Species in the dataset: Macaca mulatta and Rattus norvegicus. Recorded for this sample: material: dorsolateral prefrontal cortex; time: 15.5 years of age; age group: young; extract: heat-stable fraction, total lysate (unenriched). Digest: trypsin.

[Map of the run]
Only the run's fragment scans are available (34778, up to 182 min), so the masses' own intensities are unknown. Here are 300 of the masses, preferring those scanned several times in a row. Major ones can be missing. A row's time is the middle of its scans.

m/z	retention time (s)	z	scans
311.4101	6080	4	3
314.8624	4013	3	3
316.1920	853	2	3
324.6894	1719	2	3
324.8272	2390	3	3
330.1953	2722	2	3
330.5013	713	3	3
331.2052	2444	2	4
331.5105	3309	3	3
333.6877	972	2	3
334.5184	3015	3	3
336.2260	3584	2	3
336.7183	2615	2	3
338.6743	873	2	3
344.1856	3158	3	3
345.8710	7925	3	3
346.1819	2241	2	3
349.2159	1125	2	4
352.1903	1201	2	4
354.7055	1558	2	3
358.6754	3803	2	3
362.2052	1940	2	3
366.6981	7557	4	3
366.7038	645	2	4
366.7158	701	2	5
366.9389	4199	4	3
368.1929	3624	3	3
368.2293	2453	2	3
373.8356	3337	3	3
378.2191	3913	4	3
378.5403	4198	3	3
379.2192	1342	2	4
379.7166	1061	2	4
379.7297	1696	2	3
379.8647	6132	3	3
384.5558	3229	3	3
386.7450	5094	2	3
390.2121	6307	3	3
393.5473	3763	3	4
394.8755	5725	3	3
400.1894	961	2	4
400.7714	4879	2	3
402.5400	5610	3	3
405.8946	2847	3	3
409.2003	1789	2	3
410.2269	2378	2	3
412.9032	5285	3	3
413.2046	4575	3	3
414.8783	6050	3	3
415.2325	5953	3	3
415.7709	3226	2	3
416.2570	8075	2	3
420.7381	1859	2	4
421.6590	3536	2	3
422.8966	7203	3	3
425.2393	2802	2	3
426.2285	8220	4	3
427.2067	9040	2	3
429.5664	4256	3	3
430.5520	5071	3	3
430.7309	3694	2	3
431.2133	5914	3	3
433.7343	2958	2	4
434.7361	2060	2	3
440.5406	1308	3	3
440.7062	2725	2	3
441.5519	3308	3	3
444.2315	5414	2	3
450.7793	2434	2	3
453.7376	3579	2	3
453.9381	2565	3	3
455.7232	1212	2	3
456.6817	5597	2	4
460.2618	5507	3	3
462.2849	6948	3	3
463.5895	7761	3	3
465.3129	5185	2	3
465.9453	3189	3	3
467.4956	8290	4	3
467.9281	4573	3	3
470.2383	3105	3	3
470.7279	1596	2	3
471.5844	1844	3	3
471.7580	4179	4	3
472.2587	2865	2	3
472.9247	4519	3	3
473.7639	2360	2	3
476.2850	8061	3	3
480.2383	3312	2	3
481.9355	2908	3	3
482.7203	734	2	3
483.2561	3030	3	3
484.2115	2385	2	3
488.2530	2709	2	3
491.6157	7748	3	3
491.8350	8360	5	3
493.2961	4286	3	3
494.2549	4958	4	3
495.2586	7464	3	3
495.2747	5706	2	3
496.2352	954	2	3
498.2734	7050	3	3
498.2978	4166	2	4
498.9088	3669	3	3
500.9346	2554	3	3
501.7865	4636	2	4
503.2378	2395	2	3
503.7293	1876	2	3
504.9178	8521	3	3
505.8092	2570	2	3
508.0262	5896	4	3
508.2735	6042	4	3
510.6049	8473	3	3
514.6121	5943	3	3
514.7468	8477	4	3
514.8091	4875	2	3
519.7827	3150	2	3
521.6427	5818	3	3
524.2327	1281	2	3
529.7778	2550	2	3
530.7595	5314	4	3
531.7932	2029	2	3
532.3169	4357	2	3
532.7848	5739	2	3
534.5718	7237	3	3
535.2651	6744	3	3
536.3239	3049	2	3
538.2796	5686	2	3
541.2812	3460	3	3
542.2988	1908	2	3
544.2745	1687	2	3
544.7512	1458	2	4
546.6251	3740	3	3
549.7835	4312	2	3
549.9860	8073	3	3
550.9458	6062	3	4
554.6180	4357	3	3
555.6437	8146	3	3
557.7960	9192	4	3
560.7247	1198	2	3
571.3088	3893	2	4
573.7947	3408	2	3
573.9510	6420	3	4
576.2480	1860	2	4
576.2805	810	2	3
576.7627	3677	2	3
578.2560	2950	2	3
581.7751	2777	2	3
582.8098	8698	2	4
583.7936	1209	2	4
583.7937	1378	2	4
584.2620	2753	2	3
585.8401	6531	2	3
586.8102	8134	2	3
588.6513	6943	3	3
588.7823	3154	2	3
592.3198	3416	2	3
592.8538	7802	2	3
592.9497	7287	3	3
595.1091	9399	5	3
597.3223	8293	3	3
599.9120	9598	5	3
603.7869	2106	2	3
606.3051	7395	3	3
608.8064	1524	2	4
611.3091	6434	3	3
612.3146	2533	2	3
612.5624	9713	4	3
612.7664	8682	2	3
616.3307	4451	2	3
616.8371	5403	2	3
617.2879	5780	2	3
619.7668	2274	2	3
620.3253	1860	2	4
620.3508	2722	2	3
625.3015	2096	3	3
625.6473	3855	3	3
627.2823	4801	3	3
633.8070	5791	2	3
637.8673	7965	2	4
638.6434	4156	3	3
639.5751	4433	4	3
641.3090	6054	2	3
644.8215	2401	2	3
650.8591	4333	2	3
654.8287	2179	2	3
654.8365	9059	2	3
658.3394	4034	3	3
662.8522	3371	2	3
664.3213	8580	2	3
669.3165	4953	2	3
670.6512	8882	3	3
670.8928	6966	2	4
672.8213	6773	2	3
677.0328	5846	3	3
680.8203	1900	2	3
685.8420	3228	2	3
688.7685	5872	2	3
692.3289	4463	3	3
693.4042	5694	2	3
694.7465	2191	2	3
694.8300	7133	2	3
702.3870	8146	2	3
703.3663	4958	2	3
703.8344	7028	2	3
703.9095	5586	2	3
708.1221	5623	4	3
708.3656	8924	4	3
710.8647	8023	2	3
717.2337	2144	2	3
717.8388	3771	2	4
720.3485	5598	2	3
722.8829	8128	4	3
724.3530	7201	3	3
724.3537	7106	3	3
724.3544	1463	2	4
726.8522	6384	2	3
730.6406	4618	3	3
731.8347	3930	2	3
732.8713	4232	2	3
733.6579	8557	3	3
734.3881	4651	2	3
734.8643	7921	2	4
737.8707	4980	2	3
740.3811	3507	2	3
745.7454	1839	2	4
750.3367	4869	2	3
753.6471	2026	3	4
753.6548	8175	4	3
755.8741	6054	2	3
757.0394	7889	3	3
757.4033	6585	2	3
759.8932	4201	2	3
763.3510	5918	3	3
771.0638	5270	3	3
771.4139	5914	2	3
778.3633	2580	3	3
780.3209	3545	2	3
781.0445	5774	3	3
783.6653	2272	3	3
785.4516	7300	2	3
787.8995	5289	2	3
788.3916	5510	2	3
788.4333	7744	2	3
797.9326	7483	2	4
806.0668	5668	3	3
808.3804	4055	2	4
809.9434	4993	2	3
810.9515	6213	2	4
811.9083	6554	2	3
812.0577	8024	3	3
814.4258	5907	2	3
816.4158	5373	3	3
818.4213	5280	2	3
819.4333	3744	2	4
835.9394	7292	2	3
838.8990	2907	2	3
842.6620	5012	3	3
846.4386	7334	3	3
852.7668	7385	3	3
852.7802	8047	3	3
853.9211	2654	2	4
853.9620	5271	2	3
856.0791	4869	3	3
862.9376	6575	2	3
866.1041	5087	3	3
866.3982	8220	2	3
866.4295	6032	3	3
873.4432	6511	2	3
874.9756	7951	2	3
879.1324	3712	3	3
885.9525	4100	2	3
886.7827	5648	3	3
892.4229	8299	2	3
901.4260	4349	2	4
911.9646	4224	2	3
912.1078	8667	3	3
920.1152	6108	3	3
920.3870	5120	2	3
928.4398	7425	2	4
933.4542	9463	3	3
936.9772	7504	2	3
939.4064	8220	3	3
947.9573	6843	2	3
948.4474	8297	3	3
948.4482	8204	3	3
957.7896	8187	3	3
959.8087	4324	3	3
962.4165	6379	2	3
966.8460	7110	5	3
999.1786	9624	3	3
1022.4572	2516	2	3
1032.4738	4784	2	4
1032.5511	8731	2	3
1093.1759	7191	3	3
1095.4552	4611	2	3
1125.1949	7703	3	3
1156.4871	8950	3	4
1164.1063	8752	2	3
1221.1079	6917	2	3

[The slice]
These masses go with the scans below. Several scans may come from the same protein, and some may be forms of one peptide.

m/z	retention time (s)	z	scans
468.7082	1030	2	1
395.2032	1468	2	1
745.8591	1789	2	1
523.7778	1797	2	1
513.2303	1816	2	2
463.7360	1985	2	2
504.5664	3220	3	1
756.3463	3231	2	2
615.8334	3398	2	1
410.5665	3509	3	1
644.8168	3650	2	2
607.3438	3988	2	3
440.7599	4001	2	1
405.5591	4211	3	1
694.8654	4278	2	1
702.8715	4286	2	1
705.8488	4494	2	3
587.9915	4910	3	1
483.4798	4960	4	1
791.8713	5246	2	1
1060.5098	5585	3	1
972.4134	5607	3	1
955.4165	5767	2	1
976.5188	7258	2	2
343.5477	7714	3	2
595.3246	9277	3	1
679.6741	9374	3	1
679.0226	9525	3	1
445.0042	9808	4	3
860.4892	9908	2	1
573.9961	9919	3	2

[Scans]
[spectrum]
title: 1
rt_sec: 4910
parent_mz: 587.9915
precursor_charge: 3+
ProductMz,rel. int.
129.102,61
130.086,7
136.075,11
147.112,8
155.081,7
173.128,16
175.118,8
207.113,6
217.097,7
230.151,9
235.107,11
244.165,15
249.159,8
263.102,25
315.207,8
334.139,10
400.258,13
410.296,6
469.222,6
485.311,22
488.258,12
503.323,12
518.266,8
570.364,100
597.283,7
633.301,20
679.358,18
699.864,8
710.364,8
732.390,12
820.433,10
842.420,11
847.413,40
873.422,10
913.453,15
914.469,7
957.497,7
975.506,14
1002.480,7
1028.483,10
Marked peaks: none
Proposed peptide: unassigned

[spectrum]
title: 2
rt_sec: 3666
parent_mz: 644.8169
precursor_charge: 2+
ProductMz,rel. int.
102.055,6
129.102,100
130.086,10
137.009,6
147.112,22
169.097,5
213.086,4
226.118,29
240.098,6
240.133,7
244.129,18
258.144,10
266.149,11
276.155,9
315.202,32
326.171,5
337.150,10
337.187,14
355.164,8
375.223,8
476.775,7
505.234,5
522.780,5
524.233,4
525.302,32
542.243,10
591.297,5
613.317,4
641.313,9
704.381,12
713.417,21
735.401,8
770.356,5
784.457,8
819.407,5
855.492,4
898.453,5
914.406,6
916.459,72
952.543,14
Marked peaks: y1 +K 147.112; y2 +E 276.155; y3 +V 375.223; y5 +SE 591.297; y6 +L 704.381; y7 +D 819.407; y8 +P 916.459; y9++ +K 522.780; b8 914.406; y1-H2O 129.102; y1-NH3 130.086; y2-H2O 258.144; y8-H2O 898.453; b3-H2O 355.164; a1 102.055; int(PDL) 326.171; int(PDLSE) 542.243; int(PDLSEV) 641.313
Proposed peptide: [Acetyl]-SDKPDLSEVEK - firm, 99%

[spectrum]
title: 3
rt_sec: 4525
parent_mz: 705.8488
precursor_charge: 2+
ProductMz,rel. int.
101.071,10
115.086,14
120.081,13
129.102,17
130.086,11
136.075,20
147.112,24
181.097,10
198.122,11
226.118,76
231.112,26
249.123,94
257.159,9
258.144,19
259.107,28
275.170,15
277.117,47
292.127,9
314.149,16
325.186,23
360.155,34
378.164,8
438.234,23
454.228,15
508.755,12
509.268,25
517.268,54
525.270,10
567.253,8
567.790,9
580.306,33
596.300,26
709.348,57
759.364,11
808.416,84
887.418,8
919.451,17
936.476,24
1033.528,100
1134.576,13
Marked peaks: y1 +K 147.112; y2 +Q 275.170; y3 +Y 438.234; y4 +A 509.268; y5 +A 580.306; y6 +Q[Deamidated] 709.348; y7 +V 808.416; y8 +Q 936.476; y9 +P 1033.528; y9++ 517.268; y10 +T 1134.576; y10++ 567.790; b2 +EF 277.117; b3 +T 378.164; y1-H2O 129.102; y1-NH3 130.086; y2-H2O 257.159; y2-NH3 258.144; y8-NH3 919.451; y9-NH3++ 508.755; b2-H2O 259.107; b3-H2O 360.155; a2 249.123; int(PQ-CO) 198.122; int(PQ) 226.118; int(YQ) 292.127; int(PQV) 325.186; int(PQVQ[Deamidated]) 454.228; int(PQVQ[Deamidated]AA) 596.300; Imm-Q 101.071; Imm-F 120.081; Imm-Y 136.075
Proposed peptide: EFTPQVQ[Deamidated]AAYQK - firm, 99%

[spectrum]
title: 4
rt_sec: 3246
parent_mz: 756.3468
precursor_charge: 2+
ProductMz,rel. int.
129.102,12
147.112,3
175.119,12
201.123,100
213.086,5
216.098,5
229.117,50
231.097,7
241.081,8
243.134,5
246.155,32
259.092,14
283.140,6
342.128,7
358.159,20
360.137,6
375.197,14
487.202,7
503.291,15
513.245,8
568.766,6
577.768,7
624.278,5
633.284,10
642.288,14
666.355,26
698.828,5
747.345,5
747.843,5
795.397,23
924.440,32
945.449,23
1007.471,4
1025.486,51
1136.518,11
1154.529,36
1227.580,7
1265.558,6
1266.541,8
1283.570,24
Marked peaks: y1 +R 175.119; y2 +A 246.155; y3 +E 375.197; y4 +K 503.291; y5 +Y 666.355; y6 +E 795.397; y7 +E 924.440; y8 +T 1025.486; y8++ 513.245; y9 +E 1154.529; y9++ 577.768; y10 +E 1283.570; y10++ 642.288; y11++ +L 698.828; b2 +DL 229.117; b3 +E 358.159; b4 +E 487.202; b10 1266.541; y8-H2O 1007.471; y9-H2O 1136.518; y9-H2O++ 568.766; y10-H2O 1265.558; y10-H2O++ 633.284; a2 201.123; p-H2O++ 747.345; int(ET-H2O) 213.086; int(ET) 231.097; int(EE-H2O) 241.081; int(LE) 243.134; int(EE) 259.092; int(EET-H2O) 342.128; int(EET) 360.137; p-H2O++ isotope 747.843
Proposed peptide: DLEETEEYKEAR - firm, 99%

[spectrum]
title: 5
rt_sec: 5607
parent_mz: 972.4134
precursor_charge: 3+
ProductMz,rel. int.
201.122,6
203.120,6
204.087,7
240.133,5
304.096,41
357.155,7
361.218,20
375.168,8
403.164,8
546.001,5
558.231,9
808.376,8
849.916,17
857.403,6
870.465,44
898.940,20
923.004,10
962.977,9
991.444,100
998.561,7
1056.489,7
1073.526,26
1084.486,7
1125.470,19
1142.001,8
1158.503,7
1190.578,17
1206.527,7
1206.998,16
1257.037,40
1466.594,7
Marked peaks: y3 +SVR 361.218; y9 1125.470; y12 +PED 1466.594; y16++ 991.444; y18++ +AD 1084.486; y19++ +D 1142.001; y20++ +E 1206.527; y21++ +T 1257.037; b3 +GDM 304.096; b4 +V 403.164; a4 375.168; int(VT) 201.122
Proposed peptide: GDMVTEDADPYVRPEDENYENDSVR - good, 90%

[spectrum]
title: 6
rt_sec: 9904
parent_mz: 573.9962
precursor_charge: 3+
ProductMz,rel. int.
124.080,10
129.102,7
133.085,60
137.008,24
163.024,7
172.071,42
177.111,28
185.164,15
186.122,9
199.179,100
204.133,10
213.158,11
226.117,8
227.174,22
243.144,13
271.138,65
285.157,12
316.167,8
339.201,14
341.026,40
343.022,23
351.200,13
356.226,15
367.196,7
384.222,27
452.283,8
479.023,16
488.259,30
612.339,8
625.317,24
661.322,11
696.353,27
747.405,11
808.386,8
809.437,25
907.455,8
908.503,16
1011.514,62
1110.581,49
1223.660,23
Marked peaks: y2 +GK 204.133; y3 +F 351.200; y4 +H 488.259; y5 +H 625.317; y6 +A 696.353; y7 +L 809.437; y8 +V 908.503; y9 +C 1011.514; y10 +V 1110.581; y11 +L 1223.660; y11++ 612.339; y14++ +GNV 747.405; b2 +LL 227.174; y1-H2O 129.102; y2-H2O 186.122; a2 199.179; int(GN) 172.071; int(VL-CO) 185.164; int(VL) 213.158; int(GNV) 271.138; int(LVC) 316.167; int(LGNV) 384.222
Proposed peptide: LLGNVLVCVLAHHFGK - firm, 99%

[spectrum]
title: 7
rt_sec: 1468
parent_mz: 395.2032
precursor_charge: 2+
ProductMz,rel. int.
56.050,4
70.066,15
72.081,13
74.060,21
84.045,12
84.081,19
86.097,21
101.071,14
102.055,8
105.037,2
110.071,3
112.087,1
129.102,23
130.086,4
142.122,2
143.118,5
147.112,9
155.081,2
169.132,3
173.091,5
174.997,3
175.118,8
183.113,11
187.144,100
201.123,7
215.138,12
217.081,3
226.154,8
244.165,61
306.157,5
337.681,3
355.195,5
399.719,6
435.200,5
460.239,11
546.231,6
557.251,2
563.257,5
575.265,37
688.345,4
Marked peaks: y1 +K 147.112; y2 +P 244.165; y4 +SE 460.239; y5 +D 575.265; y6 +L 688.345; b2 +TL 215.138; y1-H2O 129.102; y1-NH3 130.086; y2-H2O 226.154; y3-H2O 355.195; y5-H2O 557.251; a1 74.060; a2 187.144; int(SE) 217.081; Imm-P 70.066; Imm-E-H2O 84.045; Imm-K-NH3 84.081; Imm-L/I 86.097; Imm-E 102.055
Proposed peptide: TLDSEPK - firm, 99%

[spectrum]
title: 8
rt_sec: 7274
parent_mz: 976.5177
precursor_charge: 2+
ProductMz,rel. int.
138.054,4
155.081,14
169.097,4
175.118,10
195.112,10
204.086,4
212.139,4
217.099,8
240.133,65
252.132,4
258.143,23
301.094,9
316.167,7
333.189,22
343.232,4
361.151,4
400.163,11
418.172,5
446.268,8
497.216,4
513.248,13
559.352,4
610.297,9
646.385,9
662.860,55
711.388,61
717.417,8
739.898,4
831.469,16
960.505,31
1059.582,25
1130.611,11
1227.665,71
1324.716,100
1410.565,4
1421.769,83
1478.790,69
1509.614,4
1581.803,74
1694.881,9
Marked peaks: y1 +R 175.118; y3 +GT 333.189; y4 +I 446.268; y5 +L 559.352; y6 +S 646.385; y7 +A 717.417; y8 +N 831.469; y9 +E 960.505; y10 +V 1059.582; y11 +A 1130.611; y12 +P 1227.665; y13 +P 1324.716; y13++ 662.860; y14 +P 1421.769; y14++ 711.388; y15 +G 1478.790; y15++ 739.898; y16 +C 1581.803; y17 +L 1694.881; b3 +GTV 258.143; b3-H2O 240.133; b6-H2O 513.248; b7-H2O 610.297; int(GP) 155.081; int(PA) 169.097; int(PP) 195.112; int(LC) 217.099; int(GPP) 252.132; int(VLC) 316.167
Proposed peptide: GTVLCGPPPAVENASLIGTR - firm, 99%

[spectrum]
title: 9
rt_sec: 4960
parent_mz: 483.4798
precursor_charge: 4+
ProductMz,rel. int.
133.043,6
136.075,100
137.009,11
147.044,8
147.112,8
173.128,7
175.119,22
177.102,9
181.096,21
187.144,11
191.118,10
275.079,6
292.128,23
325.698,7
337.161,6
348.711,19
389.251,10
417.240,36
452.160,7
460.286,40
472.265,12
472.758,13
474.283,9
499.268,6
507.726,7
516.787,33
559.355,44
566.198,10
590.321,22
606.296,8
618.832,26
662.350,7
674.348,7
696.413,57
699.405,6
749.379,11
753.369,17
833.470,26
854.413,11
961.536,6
Marked peaks: y1 +R 175.119; y3 +TI 389.251; y4 +A 460.286; y5 +V 559.355; y6 +H 696.413; y6++ 348.711; y7 +H 833.470; y7++ 417.240; y8 +Q 961.536; y9++ +A 516.787; y10++ +F 590.321; y11++ +G 618.832; b2 +YQ 292.128; b3 +C[Carbamidomethyl] 452.160; b4 +N 566.198; y8-H2O++ 472.265; y8-NH3++ 472.758; y12-H2O++ 674.348; int(C[Carbamidomethyl]N) 275.079; int(AQH) 337.161; Imm-C(cam) 133.043; Imm-Y 136.075
Proposed peptide: YQC[Carbamidomethyl]NEGFAQHHVATIR - firm, 99%

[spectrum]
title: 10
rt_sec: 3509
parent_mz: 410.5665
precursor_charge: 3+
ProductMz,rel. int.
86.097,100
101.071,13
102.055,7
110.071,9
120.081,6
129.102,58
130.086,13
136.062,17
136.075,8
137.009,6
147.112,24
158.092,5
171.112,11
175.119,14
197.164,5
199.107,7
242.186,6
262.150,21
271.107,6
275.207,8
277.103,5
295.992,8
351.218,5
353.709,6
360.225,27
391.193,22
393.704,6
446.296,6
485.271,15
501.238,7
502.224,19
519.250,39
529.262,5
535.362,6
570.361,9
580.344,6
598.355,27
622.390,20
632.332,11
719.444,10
Marked peaks: y1 +R 175.119; y2 +S 262.150; y3 +E 391.193; y4 +Q 519.250; y5 +L 632.332; b4 485.271; b5 +I 598.355; y1-NH3 158.092; y4-H2O 501.238; y4-NH3 502.224; b2-H2O++ 120.081; b5-H2O 580.344; a5 570.361; Imm-L/I 86.097; Imm-Q 101.071; Imm-E 102.055
Proposed peptide: KQVEILQESR - firm, 99%

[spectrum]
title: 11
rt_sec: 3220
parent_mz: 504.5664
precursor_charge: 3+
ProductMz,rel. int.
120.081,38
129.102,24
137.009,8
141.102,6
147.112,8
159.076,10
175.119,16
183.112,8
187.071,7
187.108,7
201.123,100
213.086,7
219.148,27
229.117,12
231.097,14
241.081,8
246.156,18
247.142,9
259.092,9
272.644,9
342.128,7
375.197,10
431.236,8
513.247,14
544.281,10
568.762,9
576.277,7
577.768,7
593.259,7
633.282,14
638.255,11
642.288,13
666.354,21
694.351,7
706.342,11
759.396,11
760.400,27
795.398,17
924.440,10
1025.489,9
Same neutral mass as scan 4, in a different charge state and at about the same time. Shared peaks include scan 4's y3, y5, y6, y7, y8, y8++, y9++ and y10++.
Marked peaks: y1 +R 175.119; y2 +A 246.156; y3 +E 375.197; y5 +YK 666.354; y6 +E 795.398; y7 +E 924.440; y8 +T 1025.489; y8++ 513.247; y9++ +E 577.768; y10++ +E 642.288; b2 +DL 229.117; y9-H2O++ 568.762; y10-H2O++ 633.282; a2 201.123; int(ET-H2O) 213.086; int(ET) 231.097; int(EE-H2O) 241.081; int(EE) 259.092
Proposed peptide: DLEETEEYKEAR - firm, 99%

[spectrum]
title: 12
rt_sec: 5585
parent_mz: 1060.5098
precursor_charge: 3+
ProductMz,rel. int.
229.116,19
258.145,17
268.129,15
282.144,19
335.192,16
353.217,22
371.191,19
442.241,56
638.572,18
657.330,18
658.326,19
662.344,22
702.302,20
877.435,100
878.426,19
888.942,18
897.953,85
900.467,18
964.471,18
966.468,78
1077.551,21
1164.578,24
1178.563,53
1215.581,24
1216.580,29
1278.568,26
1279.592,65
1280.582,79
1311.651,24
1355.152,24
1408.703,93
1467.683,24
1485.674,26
Marked peaks: y3 +TSK 335.192; y7 662.344; y9 +SQ 877.435; y11 +SL 1077.551; y12 +S 1164.578; y13 +F 1311.651; y14 +P 1408.703; b2 +EV 229.116; b4 +AA 371.191; b14 1485.674; y24-NH3++ 1216.580; b3-H2O 282.144
Proposed peptide: EVAATEEDATRQPSPTSPFSSLSQGQAATSK isolated at M+1 - good, 90%

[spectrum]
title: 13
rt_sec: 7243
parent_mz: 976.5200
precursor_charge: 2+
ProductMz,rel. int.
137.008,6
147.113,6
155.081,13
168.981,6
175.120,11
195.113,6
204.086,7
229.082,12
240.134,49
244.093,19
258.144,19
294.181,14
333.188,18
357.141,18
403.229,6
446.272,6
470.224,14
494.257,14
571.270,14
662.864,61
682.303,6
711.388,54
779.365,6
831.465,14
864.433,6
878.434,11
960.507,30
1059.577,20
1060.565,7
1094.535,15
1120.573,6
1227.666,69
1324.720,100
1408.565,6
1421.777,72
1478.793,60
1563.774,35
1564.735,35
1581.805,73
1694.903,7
The same precursor as scan 8. A modification may sit on another residue here, which would move the fragments between the two sites. Recurring here: that scan's y9, y10, y12, y13, y13++, y14, y14++ and y15.
Marked peaks: y1 +R 175.120; y3 +GT 333.188; y4 +I 446.272; y8 831.465; y9 +E 960.507; y10 +V 1059.577; y12 +PA 1227.666; y13 +P 1324.720; y13++ 662.864; y14 +P 1421.777; y14++ 711.388; y15 +G 1478.793; int(GP) 155.081; int(PP) 195.113; int(EN) 244.093; int(PPAVE) 494.257
Proposed peptide: TVLC[Carbamidomethyl]GPPPAVENASLIGTR - firm, 99%

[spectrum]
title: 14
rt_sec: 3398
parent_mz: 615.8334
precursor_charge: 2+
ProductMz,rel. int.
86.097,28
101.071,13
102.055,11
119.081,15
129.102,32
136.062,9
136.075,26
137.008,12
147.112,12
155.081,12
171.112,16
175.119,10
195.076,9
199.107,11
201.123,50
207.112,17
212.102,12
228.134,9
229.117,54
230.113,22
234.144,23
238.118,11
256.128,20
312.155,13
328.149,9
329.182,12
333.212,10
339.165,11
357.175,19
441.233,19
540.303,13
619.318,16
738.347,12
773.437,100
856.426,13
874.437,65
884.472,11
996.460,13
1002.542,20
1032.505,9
Marked peaks: y1 +K 147.112; y2 +S 234.144; y3 +V 333.212; y7 773.437; y9 +TQ 1002.542; b2 +VE 229.117; y1-H2O 129.102; y8-NH3 884.472; b3-H2O 312.155; a2 201.123; int(PT-CO) 171.112; int(PT) 199.107; int(TQ-H2O) 212.102; int(TQ) 230.113; int(PTE) 328.149; int(PTEL) 441.233; int(PTELV) 540.303; Imm-L/I 86.097; Imm-Q 101.071; Imm-E 102.055
Proposed peptide: VETQPTELVSK - firm, 99%

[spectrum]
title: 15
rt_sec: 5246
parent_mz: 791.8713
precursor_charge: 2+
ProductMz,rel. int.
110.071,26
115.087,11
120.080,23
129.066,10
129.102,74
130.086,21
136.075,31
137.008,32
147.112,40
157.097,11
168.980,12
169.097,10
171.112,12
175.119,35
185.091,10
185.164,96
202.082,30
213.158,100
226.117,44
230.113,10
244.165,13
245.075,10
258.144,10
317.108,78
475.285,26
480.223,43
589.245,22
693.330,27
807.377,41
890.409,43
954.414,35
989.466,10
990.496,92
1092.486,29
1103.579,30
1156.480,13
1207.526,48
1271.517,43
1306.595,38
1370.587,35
Marked peaks: y1 +R 175.119; y4 +TCT 480.223; y6 +NV 693.330; y7 +N 807.377; y8 +M[Oxidation] 954.414; y10 +CV 1156.480; y11 +D 1271.517; y12 +V 1370.587; b2 +LV 213.158; b8 890.409; y10-CH4SO 1092.486; a2 185.164
Proposed peptide: LVVDCVM[Oxidation]NNVTCTR - firm, 99%

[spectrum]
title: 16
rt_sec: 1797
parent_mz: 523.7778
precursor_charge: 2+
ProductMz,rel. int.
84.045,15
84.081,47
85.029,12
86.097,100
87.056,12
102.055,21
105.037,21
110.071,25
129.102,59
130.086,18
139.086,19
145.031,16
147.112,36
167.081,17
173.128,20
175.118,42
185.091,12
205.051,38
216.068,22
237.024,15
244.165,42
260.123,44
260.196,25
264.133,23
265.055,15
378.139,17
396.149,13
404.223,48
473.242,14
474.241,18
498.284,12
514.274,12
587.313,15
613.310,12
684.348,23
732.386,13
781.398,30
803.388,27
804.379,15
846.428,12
Marked peaks: y1 +K 147.112; y2 +P 244.165; b5 587.313; b7 +SE 803.388; y1-H2O 129.102; y1-NH3 130.086; Imm-E-H2O 84.045; Imm-K-NH3 84.081; Imm-L/I 86.097; Imm-E 102.055
Proposed peptide: TRTLDSEPK - fair, 65%; none of these - speculative, 35%

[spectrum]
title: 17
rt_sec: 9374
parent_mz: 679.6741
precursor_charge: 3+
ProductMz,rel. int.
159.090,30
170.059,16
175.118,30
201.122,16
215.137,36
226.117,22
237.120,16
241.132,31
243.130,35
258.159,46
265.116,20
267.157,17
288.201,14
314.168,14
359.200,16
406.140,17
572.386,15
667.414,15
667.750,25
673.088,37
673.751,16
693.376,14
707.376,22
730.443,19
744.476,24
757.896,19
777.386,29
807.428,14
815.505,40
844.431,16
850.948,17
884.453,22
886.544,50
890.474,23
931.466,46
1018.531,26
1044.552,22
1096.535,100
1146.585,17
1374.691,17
Marked peaks: y1 +R 175.118; y3 +PS 359.200; y6 +GYK 707.376; y7 +H 844.431; y8 +S 931.466; y9 +I 1044.552; y12++ +DLL 693.376; y13++ +E 757.896; y14++ +V 807.428; y15++ +S 850.948; b3-H2O 406.140
Proposed peptide: [Acetyl]-MYSVEDLLISHGYKPSR - firm, 99%

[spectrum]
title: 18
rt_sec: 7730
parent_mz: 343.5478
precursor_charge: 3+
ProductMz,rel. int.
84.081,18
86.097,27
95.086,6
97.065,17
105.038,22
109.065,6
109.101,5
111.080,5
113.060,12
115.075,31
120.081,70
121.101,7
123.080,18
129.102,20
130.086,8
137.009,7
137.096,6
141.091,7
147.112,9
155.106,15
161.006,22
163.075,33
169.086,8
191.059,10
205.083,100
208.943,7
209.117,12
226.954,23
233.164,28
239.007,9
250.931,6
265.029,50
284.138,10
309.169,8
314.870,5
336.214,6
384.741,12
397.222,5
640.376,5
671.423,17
Marked peaks: y1 +K 147.112; y5 671.423; y5++ 336.214; y6++ +P 384.741; y1-H2O 129.102; y1-NH3 130.086; a2 233.164; int(PWL) 397.222; Imm-K-NH3 84.081; Imm-L/I 86.097; Imm-F 120.081
Proposed peptide: FLPPWLKK - fair, 65%; FIPPWLKK - speculative, 25%

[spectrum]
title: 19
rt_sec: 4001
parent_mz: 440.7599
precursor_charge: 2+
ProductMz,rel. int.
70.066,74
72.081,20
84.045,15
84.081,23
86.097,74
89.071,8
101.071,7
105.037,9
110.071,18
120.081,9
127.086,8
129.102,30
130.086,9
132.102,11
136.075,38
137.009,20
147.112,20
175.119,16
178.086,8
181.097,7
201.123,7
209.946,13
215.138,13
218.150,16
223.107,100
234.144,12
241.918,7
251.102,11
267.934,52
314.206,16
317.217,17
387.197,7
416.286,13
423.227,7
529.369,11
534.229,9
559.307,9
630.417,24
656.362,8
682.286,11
Marked peaks: y1 +K 147.112; y2 +A 218.150; y3 +V 317.217; y4 +V 416.286; y5 +L 529.369; y6 +T 630.417; b2 +SY 251.102; y1-H2O 129.102; y1-NH3 130.086; y2-NH3 201.123; a2 223.107; int(TL) 215.138; int(TLV) 314.206; Imm-V 72.081; Imm-K-NH3 84.081; Imm-L/I 86.097; Imm-Y 136.075
Proposed peptide: SYTLVVAK - firm, 99%

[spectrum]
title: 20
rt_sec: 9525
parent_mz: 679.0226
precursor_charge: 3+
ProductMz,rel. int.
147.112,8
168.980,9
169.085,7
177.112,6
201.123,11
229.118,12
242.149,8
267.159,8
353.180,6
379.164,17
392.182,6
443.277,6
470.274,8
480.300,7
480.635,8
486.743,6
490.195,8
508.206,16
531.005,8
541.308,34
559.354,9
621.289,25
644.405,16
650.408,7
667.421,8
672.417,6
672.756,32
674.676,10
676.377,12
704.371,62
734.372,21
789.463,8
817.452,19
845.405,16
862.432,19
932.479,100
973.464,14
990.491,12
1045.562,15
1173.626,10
Marked peaks: y1 +K 147.112; y3 +CE 379.164; y4 +E 508.206; y5 +L 621.289; y6 +I 734.372; y7 +Q 862.432; y8 +Q 990.491; b4 470.274; b5 +A 541.308; b6 +Y 704.371; b7 +L 817.452; b8 +D 932.479; b9 +L 1045.562; b10 +Q 1173.626; y4-H2O 490.195; y7-NH3 845.405; y8-NH3 973.464; y8-H2O++ 486.743; a6 676.377; a7 789.463; int(LD-CO) 201.123; int(LD) 229.118; int(LQ) 242.149; int(YLD) 392.182
Proposed peptide: RLEAAYLDLQQILECEK - firm, 99%

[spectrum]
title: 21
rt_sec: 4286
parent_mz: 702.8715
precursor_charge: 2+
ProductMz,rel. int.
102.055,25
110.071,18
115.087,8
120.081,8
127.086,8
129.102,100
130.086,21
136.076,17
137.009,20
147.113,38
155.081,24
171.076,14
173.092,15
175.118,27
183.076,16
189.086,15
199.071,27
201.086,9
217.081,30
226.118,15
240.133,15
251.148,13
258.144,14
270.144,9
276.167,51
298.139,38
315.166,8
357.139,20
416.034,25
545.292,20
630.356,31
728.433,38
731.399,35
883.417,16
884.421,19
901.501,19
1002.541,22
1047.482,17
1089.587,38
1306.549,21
Marked peaks: y1 +K 147.113; y7 630.356; y8 +T 731.399; y10 +GL 901.501; y11 +T 1002.541; y12 +S 1089.587; y12++ 545.292; b2 +DT 217.081; y1-H2O 129.102; y1-NH3 130.086; b2-H2O 199.071; b3-H2O 298.139; a2 189.086
Proposed peptide: DTVSTGLTGAANVAK - firm, 99%

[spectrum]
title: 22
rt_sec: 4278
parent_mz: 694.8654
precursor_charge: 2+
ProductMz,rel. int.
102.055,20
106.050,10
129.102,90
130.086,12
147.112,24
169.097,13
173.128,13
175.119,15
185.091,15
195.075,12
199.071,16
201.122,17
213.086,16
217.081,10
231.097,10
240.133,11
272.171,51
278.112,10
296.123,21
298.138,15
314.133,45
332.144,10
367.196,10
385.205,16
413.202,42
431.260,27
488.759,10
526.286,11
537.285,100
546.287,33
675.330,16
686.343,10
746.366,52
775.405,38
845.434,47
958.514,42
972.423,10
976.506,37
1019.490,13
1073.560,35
Marked peaks: y1 +K 147.112; y4 +GNI 431.260; y5 +D 546.287; y6 +Q[Deamidated] 675.330; y7 +A 746.366; y8 +V 845.434; y9 +L 958.514; b2 +ET 231.097; b3 +T 332.144; y1-H2O 129.102; y1-NH3 130.086; b2-H2O 213.086; b3-H2O 314.133; b4-H2O 413.202; b5-H2O 526.286; a1 102.055; int(TV-CO) 173.128; int(TV) 201.122
Proposed peptide: ETTVLVAQ[Deamidated]DGNIK - firm, 99%

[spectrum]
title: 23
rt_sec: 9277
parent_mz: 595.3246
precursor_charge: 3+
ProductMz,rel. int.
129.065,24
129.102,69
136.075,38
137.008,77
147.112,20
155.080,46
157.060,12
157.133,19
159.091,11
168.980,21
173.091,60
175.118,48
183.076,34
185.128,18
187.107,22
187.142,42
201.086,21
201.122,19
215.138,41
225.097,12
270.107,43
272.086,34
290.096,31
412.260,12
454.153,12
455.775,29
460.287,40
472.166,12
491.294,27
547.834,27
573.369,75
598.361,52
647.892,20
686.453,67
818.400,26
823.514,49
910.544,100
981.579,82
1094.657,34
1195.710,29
Marked peaks: y1 +R 175.118; y4 +TAL 460.287; y5 +L 573.369; y6 +I 686.453; y7 +H 823.514; y7++ 412.260; y8 +S 910.544; y8++ 455.775; y9 +A 981.579; y9++ 491.294; y10 +L 1094.657; y10++ 547.834; y11 +T 1195.710; y11++ 598.361; y12++ +V 647.892; b2 +EA 201.086; b2-H2O 183.076; b3-H2O 270.107; b5-H2O 472.166; a2 173.091; int(LA-CO) 157.133; int(LA) 185.128; int(TL-CO) 187.142; int(VT) 201.122; int(TL) 215.138; int(SH) 225.097; int(SSD-H2O) 272.086; int(SSD) 290.096
Proposed peptide: EASSDVTLASHILTALR - firm, 99%

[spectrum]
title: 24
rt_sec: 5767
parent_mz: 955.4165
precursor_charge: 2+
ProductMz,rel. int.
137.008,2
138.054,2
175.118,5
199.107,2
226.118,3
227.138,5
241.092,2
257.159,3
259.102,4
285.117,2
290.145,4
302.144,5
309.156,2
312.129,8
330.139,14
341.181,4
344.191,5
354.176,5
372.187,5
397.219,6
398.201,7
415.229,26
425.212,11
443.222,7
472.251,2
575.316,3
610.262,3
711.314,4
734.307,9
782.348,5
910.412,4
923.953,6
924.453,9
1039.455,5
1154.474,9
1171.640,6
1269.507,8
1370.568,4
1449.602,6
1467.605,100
Marked peaks: y1 +R 175.118; y11 1370.568; y12 +P 1467.605; y12++ 734.307; b4 372.187; b5 +A 443.222; y12-H2O 1449.602; b4-H2O 354.176; b5-H2O 425.212; a4 344.191; a5 415.229
Proposed peptide: GGEKAPLS[Phospho]GSLKS[Phospho]PVS[Phospho]R - speculative, 20%; GGEKAPLSGS[Phospho]LKS[Phospho]PVS[Phospho]R - speculative, 20%; GGEKAPLS[Phospho]GS[Phospho]LKS[Phospho]PVSR - speculative, 15%; none of these - tentative, 45%

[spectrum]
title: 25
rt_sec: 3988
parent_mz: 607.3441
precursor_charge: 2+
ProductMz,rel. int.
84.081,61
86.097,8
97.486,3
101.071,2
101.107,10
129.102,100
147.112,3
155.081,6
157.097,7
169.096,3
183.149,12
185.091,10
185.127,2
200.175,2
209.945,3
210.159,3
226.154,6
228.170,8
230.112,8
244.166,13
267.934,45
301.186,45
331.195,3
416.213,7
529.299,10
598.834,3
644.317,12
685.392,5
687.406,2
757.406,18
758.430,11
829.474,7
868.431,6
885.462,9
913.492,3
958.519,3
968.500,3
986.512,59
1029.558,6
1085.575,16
Marked peaks: y1 +K 147.112; y2 +P 244.166; y3 +G 301.186; y4 +D 416.213; y5 +L 529.299; y6 +D 644.317; y7 +L 757.406; y8 +Q 885.462; y9 +T 986.512; y10 +V 1085.575; b2 +KV 228.170; b6 685.392; b8 +LD 913.492; y1-H2O 129.102; y2-H2O 226.154; y8-NH3 868.431; y9-H2O 968.500; b2-H2O 210.159; a1 101.107; a2 200.175; p-NH3++ 598.834; int(GP) 155.081; int(TQ) 230.112; Imm-K-NH3 84.081; Imm-L/I 86.097; Imm-Q 101.071
Proposed peptide: KVTQLDLDGPK - firm, 99%

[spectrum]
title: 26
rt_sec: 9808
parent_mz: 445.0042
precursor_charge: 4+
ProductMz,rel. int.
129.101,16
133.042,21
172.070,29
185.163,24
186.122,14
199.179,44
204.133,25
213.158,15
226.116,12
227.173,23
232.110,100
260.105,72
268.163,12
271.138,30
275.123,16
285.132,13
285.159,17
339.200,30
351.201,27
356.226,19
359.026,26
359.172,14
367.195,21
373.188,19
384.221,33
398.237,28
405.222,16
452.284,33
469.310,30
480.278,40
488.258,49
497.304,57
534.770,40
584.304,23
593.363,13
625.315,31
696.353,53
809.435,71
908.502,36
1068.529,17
Against scan 6, the neutral mass is about 57.02 Da heavier. Shared peaks include scan 6's b2, y2, y3, y4, y5, y6, y7 and y8. Shifted by that mass: scan 6's y9 to 1068.529.
Marked peaks: y2 +GK 204.133; y3 +F 351.201; y4 +H 488.258; y5 +H 625.315; y6 +A 696.353; y7 +L 809.435; y7++ 405.222; y8 +V 908.502; y9 +C[Carbamidomethyl] 1068.529; y9++ 534.770; y10++ +V 584.304; b2 +LL 227.173; b4 +GN 398.237; b5 +V 497.304; y1-H2O 129.101; y2-H2O 186.122; b5-NH3 480.278; b6-NH3 593.363; a2 199.179; a5 469.310; int(GN) 172.070; int(VL-CO) 185.163; int(VL) 213.158; int(VC[Carbamidomethyl]-CO) 232.110; int(VC[Carbamidomethyl]) 260.105; int(GNV) 271.138; int(HH) 275.123; int(HF) 285.132; int(VC[Carbamidomethyl]V) 359.172; int(LVC[Carbamidomethyl]) 373.188; int(LGNV) 384.221; Imm-C(cam) 133.042
Proposed peptide: LLGNVLVC[Carbamidomethyl]VLAHHFGK - firm, 99%

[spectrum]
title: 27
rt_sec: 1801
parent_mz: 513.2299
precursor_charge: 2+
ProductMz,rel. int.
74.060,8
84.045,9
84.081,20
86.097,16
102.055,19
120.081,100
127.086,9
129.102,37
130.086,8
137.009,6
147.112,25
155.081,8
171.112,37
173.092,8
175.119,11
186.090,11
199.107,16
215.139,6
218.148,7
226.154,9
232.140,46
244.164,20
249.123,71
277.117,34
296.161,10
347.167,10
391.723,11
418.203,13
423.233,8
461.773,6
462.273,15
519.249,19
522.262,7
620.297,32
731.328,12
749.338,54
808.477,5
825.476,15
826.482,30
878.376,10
Marked peaks: y1 +R 175.119; y2 +G 232.140; y3 +D 347.167; y4 +A 418.203; y5 +T 519.249; y6 +T 620.297; y7 +E 749.338; y8 +E 878.376; b2 +FE 277.117; y7-H2O 731.328; a2 249.123; int(TA-H2O) 155.081; int(TA) 173.092; Imm-T 74.060; Imm-E-H2O 84.045; Imm-E 102.055; Imm-F 120.081
Proposed peptide: FEETTADGR - firm, 99%

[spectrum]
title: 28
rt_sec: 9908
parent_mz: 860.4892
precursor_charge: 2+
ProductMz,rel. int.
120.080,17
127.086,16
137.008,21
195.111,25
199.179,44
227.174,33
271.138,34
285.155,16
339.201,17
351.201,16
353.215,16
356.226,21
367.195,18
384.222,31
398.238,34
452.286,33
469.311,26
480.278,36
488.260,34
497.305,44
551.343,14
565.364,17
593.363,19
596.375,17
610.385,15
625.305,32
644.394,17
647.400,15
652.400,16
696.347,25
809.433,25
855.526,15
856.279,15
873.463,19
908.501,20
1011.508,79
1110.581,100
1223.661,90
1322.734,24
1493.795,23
Same neutral mass as scan 6, at another charge and at about the same time. Recurring here: scan 6's y3, y4, y6, y7, y8, y9, y10 and y11.
Marked peaks: y3 +FGK 351.201; y4 +H 488.260; y6 +AH 696.347; y7 +L 809.433; y8 +V 908.501; y9 +C 1011.508; y10 +V 1110.581; y11 +L 1223.661; y12 +V 1322.734; y14 +GN 1493.795; b2 +LL 227.174; b4 +GN 398.238; b5 +V 497.305; b6 +L 610.385; b5-NH3 480.278; b6-NH3 593.363; a2 199.179; a5 469.311; int(GNV) 271.138; int(LGN) 285.155; int(LGNV) 384.222; Imm-F 120.080
Proposed peptide: LLGNVLVCVLAHHFGK - firm, 99%

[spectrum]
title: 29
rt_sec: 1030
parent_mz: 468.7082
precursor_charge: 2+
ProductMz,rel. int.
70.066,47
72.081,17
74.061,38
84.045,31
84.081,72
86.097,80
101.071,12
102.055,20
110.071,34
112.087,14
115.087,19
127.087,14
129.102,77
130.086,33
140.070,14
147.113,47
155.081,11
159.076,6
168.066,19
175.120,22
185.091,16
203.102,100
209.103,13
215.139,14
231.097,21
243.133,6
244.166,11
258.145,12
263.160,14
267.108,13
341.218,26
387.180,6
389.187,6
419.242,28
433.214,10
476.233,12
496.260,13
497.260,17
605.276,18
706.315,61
Marked peaks: y1 +K 147.113; y6 706.315; b2 +TE 231.097; y1-H2O 129.102; y1-NH3 130.086; y3-NH3 389.187; a1 74.061; a2 203.102; Imm-E-H2O 84.045; Imm-K-NH3 84.081; Imm-Q 101.071; Imm-E 102.055
Proposed peptide: TEGNEQMK - good, 90%

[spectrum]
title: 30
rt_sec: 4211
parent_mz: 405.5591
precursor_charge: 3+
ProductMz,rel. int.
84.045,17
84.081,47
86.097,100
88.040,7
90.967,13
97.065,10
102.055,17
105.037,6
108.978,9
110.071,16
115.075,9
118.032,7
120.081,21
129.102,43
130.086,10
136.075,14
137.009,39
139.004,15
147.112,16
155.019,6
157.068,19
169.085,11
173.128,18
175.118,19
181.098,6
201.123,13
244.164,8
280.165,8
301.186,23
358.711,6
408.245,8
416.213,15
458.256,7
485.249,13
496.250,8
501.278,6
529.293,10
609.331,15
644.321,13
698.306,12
Compared with scan 25, the neutral mass is about 0.98 Da heavier. Shared peaks include that scan's y1, y2, y3, y4, y5 and y6.
Marked peaks: y1 +K 147.112; y2 +P 244.164; y3 +G 301.186; y4 +D 416.213; y5 +L 529.293; y6 +D 644.321; b4 458.256; y1-H2O 129.102; y1-NH3 130.086; y9-H2O++ 485.249; Imm-K-NH3 84.081; Imm-L/I 86.097; Imm-D 88.040
Proposed peptide: KVTQ[Deamidated]LDLDGPK - good, 95%

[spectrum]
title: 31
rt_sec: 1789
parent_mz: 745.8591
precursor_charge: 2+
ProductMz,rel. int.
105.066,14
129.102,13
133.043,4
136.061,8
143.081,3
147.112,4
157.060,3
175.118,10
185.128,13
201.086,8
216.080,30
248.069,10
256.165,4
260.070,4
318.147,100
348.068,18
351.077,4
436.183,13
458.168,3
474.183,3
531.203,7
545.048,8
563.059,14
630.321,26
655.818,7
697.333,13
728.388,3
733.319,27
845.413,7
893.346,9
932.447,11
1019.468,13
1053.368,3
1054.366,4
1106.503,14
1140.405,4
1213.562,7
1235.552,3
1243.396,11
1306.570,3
Marked peaks: y1 +R 175.118; y5 630.321; y7 +SQ 845.413; y8 +S 932.447; y9 +S 1019.468; y10 +S 1106.503; y11 +E 1235.552; y12 +A 1306.570; b2 +LA 185.128; b3 +A 256.165
Proposed peptide: LAAESSSSQPTQQ[Deamidated]R - tentative, 50%; LAAESSSSQPTQ[Deamidated]QR - tentative, 45%

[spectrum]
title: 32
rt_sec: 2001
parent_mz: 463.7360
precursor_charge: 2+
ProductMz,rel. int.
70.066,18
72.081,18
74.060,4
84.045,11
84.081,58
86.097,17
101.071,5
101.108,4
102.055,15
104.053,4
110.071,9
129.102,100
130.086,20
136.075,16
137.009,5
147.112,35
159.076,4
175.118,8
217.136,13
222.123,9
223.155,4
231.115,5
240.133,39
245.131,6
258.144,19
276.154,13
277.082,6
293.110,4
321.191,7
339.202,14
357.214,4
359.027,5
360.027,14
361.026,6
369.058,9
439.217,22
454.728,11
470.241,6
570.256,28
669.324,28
Marked peaks: y1 +K 147.112; y2 +E 276.154; y3 +Y 439.217; y4 +M 570.256; y5 +V 669.324; b2 +EK 258.144; b3 +V 357.214; y1-H2O 129.102; y1-NH3 130.086; b2-H2O 240.133; b3-H2O 339.202; b4-H2O 470.241; a1 102.055; p-H2O++ 454.728; int(VM) 231.115; int(YE) 293.110; Imm-V 72.081; Imm-E-H2O 84.045; Imm-K-NH3 84.081; Imm-K 101.108; Imm-M 104.053; Imm-Y 136.075
Proposed peptide: EKVMYEK - firm, 99%

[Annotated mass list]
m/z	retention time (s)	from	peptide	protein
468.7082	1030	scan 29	TEGNEQMK	SGTA
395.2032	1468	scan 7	TLDSEPK	GLUL
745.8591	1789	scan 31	LAAESSSSQPTQQ[Deamidated]R (site uncertain)	DTNA
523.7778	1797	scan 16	TRTLDSEPK (uncertain)	GLUL, if the peptide is right
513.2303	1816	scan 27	FEETTADGR	FABP5
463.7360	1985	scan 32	EKVMYEK	TBCA
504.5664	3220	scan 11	DLEETEEYKEAR	TBCA
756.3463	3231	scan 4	DLEETEEYKEAR	TBCA
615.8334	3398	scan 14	VETQPTELVSK	EPB41L2
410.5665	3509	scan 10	KQVEILQESR	TBCA
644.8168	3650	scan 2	[Acetyl]-SDKPDLSEVEK	TMSB15B
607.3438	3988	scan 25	KVTQLDLDGPK	Pdap1
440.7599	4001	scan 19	SYTLVVAK	EPB41L2
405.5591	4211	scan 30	KVTQ[Deamidated]LDLDGPK	Pdap1
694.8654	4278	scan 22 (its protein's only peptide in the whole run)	ETTVLVAQ[Deamidated]DGNIK	Vcan (rests on one peptide)
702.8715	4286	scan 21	DTVSTGLTGAANVAK	PLIN4
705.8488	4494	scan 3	EFTPQVQ[Deamidated]AAYQK	HBB (or a close relative)
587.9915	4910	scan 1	not assigned	-
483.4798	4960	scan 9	YQC[Carbamidomethyl]NEGFAQHHVATIR	NCAN
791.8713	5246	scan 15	LVVDCVM[Oxidation]NNVTCTR	FABP5
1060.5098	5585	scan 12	EVAATEEDATRQPSPTSPFSSLSQGQAATSK isolated at M+1	LMO7
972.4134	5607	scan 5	GDMVTEDADPYVRPEDENYENDSVR	DTNA
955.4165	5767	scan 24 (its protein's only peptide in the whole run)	GGEKAPLS[Phospho]GSLKS[Phospho]PVS[Phospho]R (only a guess)	Thoc2l, if the peptide is right (rests on one peptide)
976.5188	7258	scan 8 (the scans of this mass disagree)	GTVLCGPPPAVENASLIGTR	NCAN
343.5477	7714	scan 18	FLPPWLKK (I or L uncertain)	EPB41L2
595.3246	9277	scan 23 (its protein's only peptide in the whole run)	EASSDVTLASHILTALR	DFFA (rests on one peptide)
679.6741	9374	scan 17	[Acetyl]-MYSVEDLLISHGYKPSR	Junctional cadherin 5 associated (G7N1T2)
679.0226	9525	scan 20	RLEAAYLDLQQILECEK	TBCA
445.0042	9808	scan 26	LLGNVLVC[Carbamidomethyl]VLAHHFGK	HBB (or a close relative)
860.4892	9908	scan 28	LLGNVLVCVLAHHFGK	HBB (or a close relative)
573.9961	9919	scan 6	LLGNVLVCVLAHHFGK	HBB (or a close relative)

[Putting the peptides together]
- Scans 3, 6, 26 and 28: 2 peptides of Hemoglobin subunit beta (HBB, P02026). These scans cover residues 105-132 of its 146 residues.
- Scans 4, 10, 11, 20 and 32: 4 peptides of Tubulin-specific chaperone A (TBCA, H9EXE9). These scans cover residues 22-28, 52-61 and 70-98 of its 108 residues.
- Scans 5 and 31: 2 peptides of Dystrobrevin alpha (DTNA, F7ELA6). These scans cover residues 473-486 and 721-745 of its 772 residues.
- Scans 8, 9 and 13: 3 peptides of Neurocan core protein (NCAN, A0A5F7ZUP0). These scans cover residues 1210-1229 and 1241-1256 of its 1320 residues.
- Scans 14, 18 and 19: 3 peptides of Erythrocyte membrane protein band 4.1 like 2 (EPB41L2, F7BWK5). These scans cover residues 77-84, 87-94 and 154-164 of its 1050 residues.
- Scans 15 and 27: 2 peptides of Fatty acid binding protein 5 (FABP5, F6YIY5). These scans cover residues 73-81 and 116-129 of its 135 residues.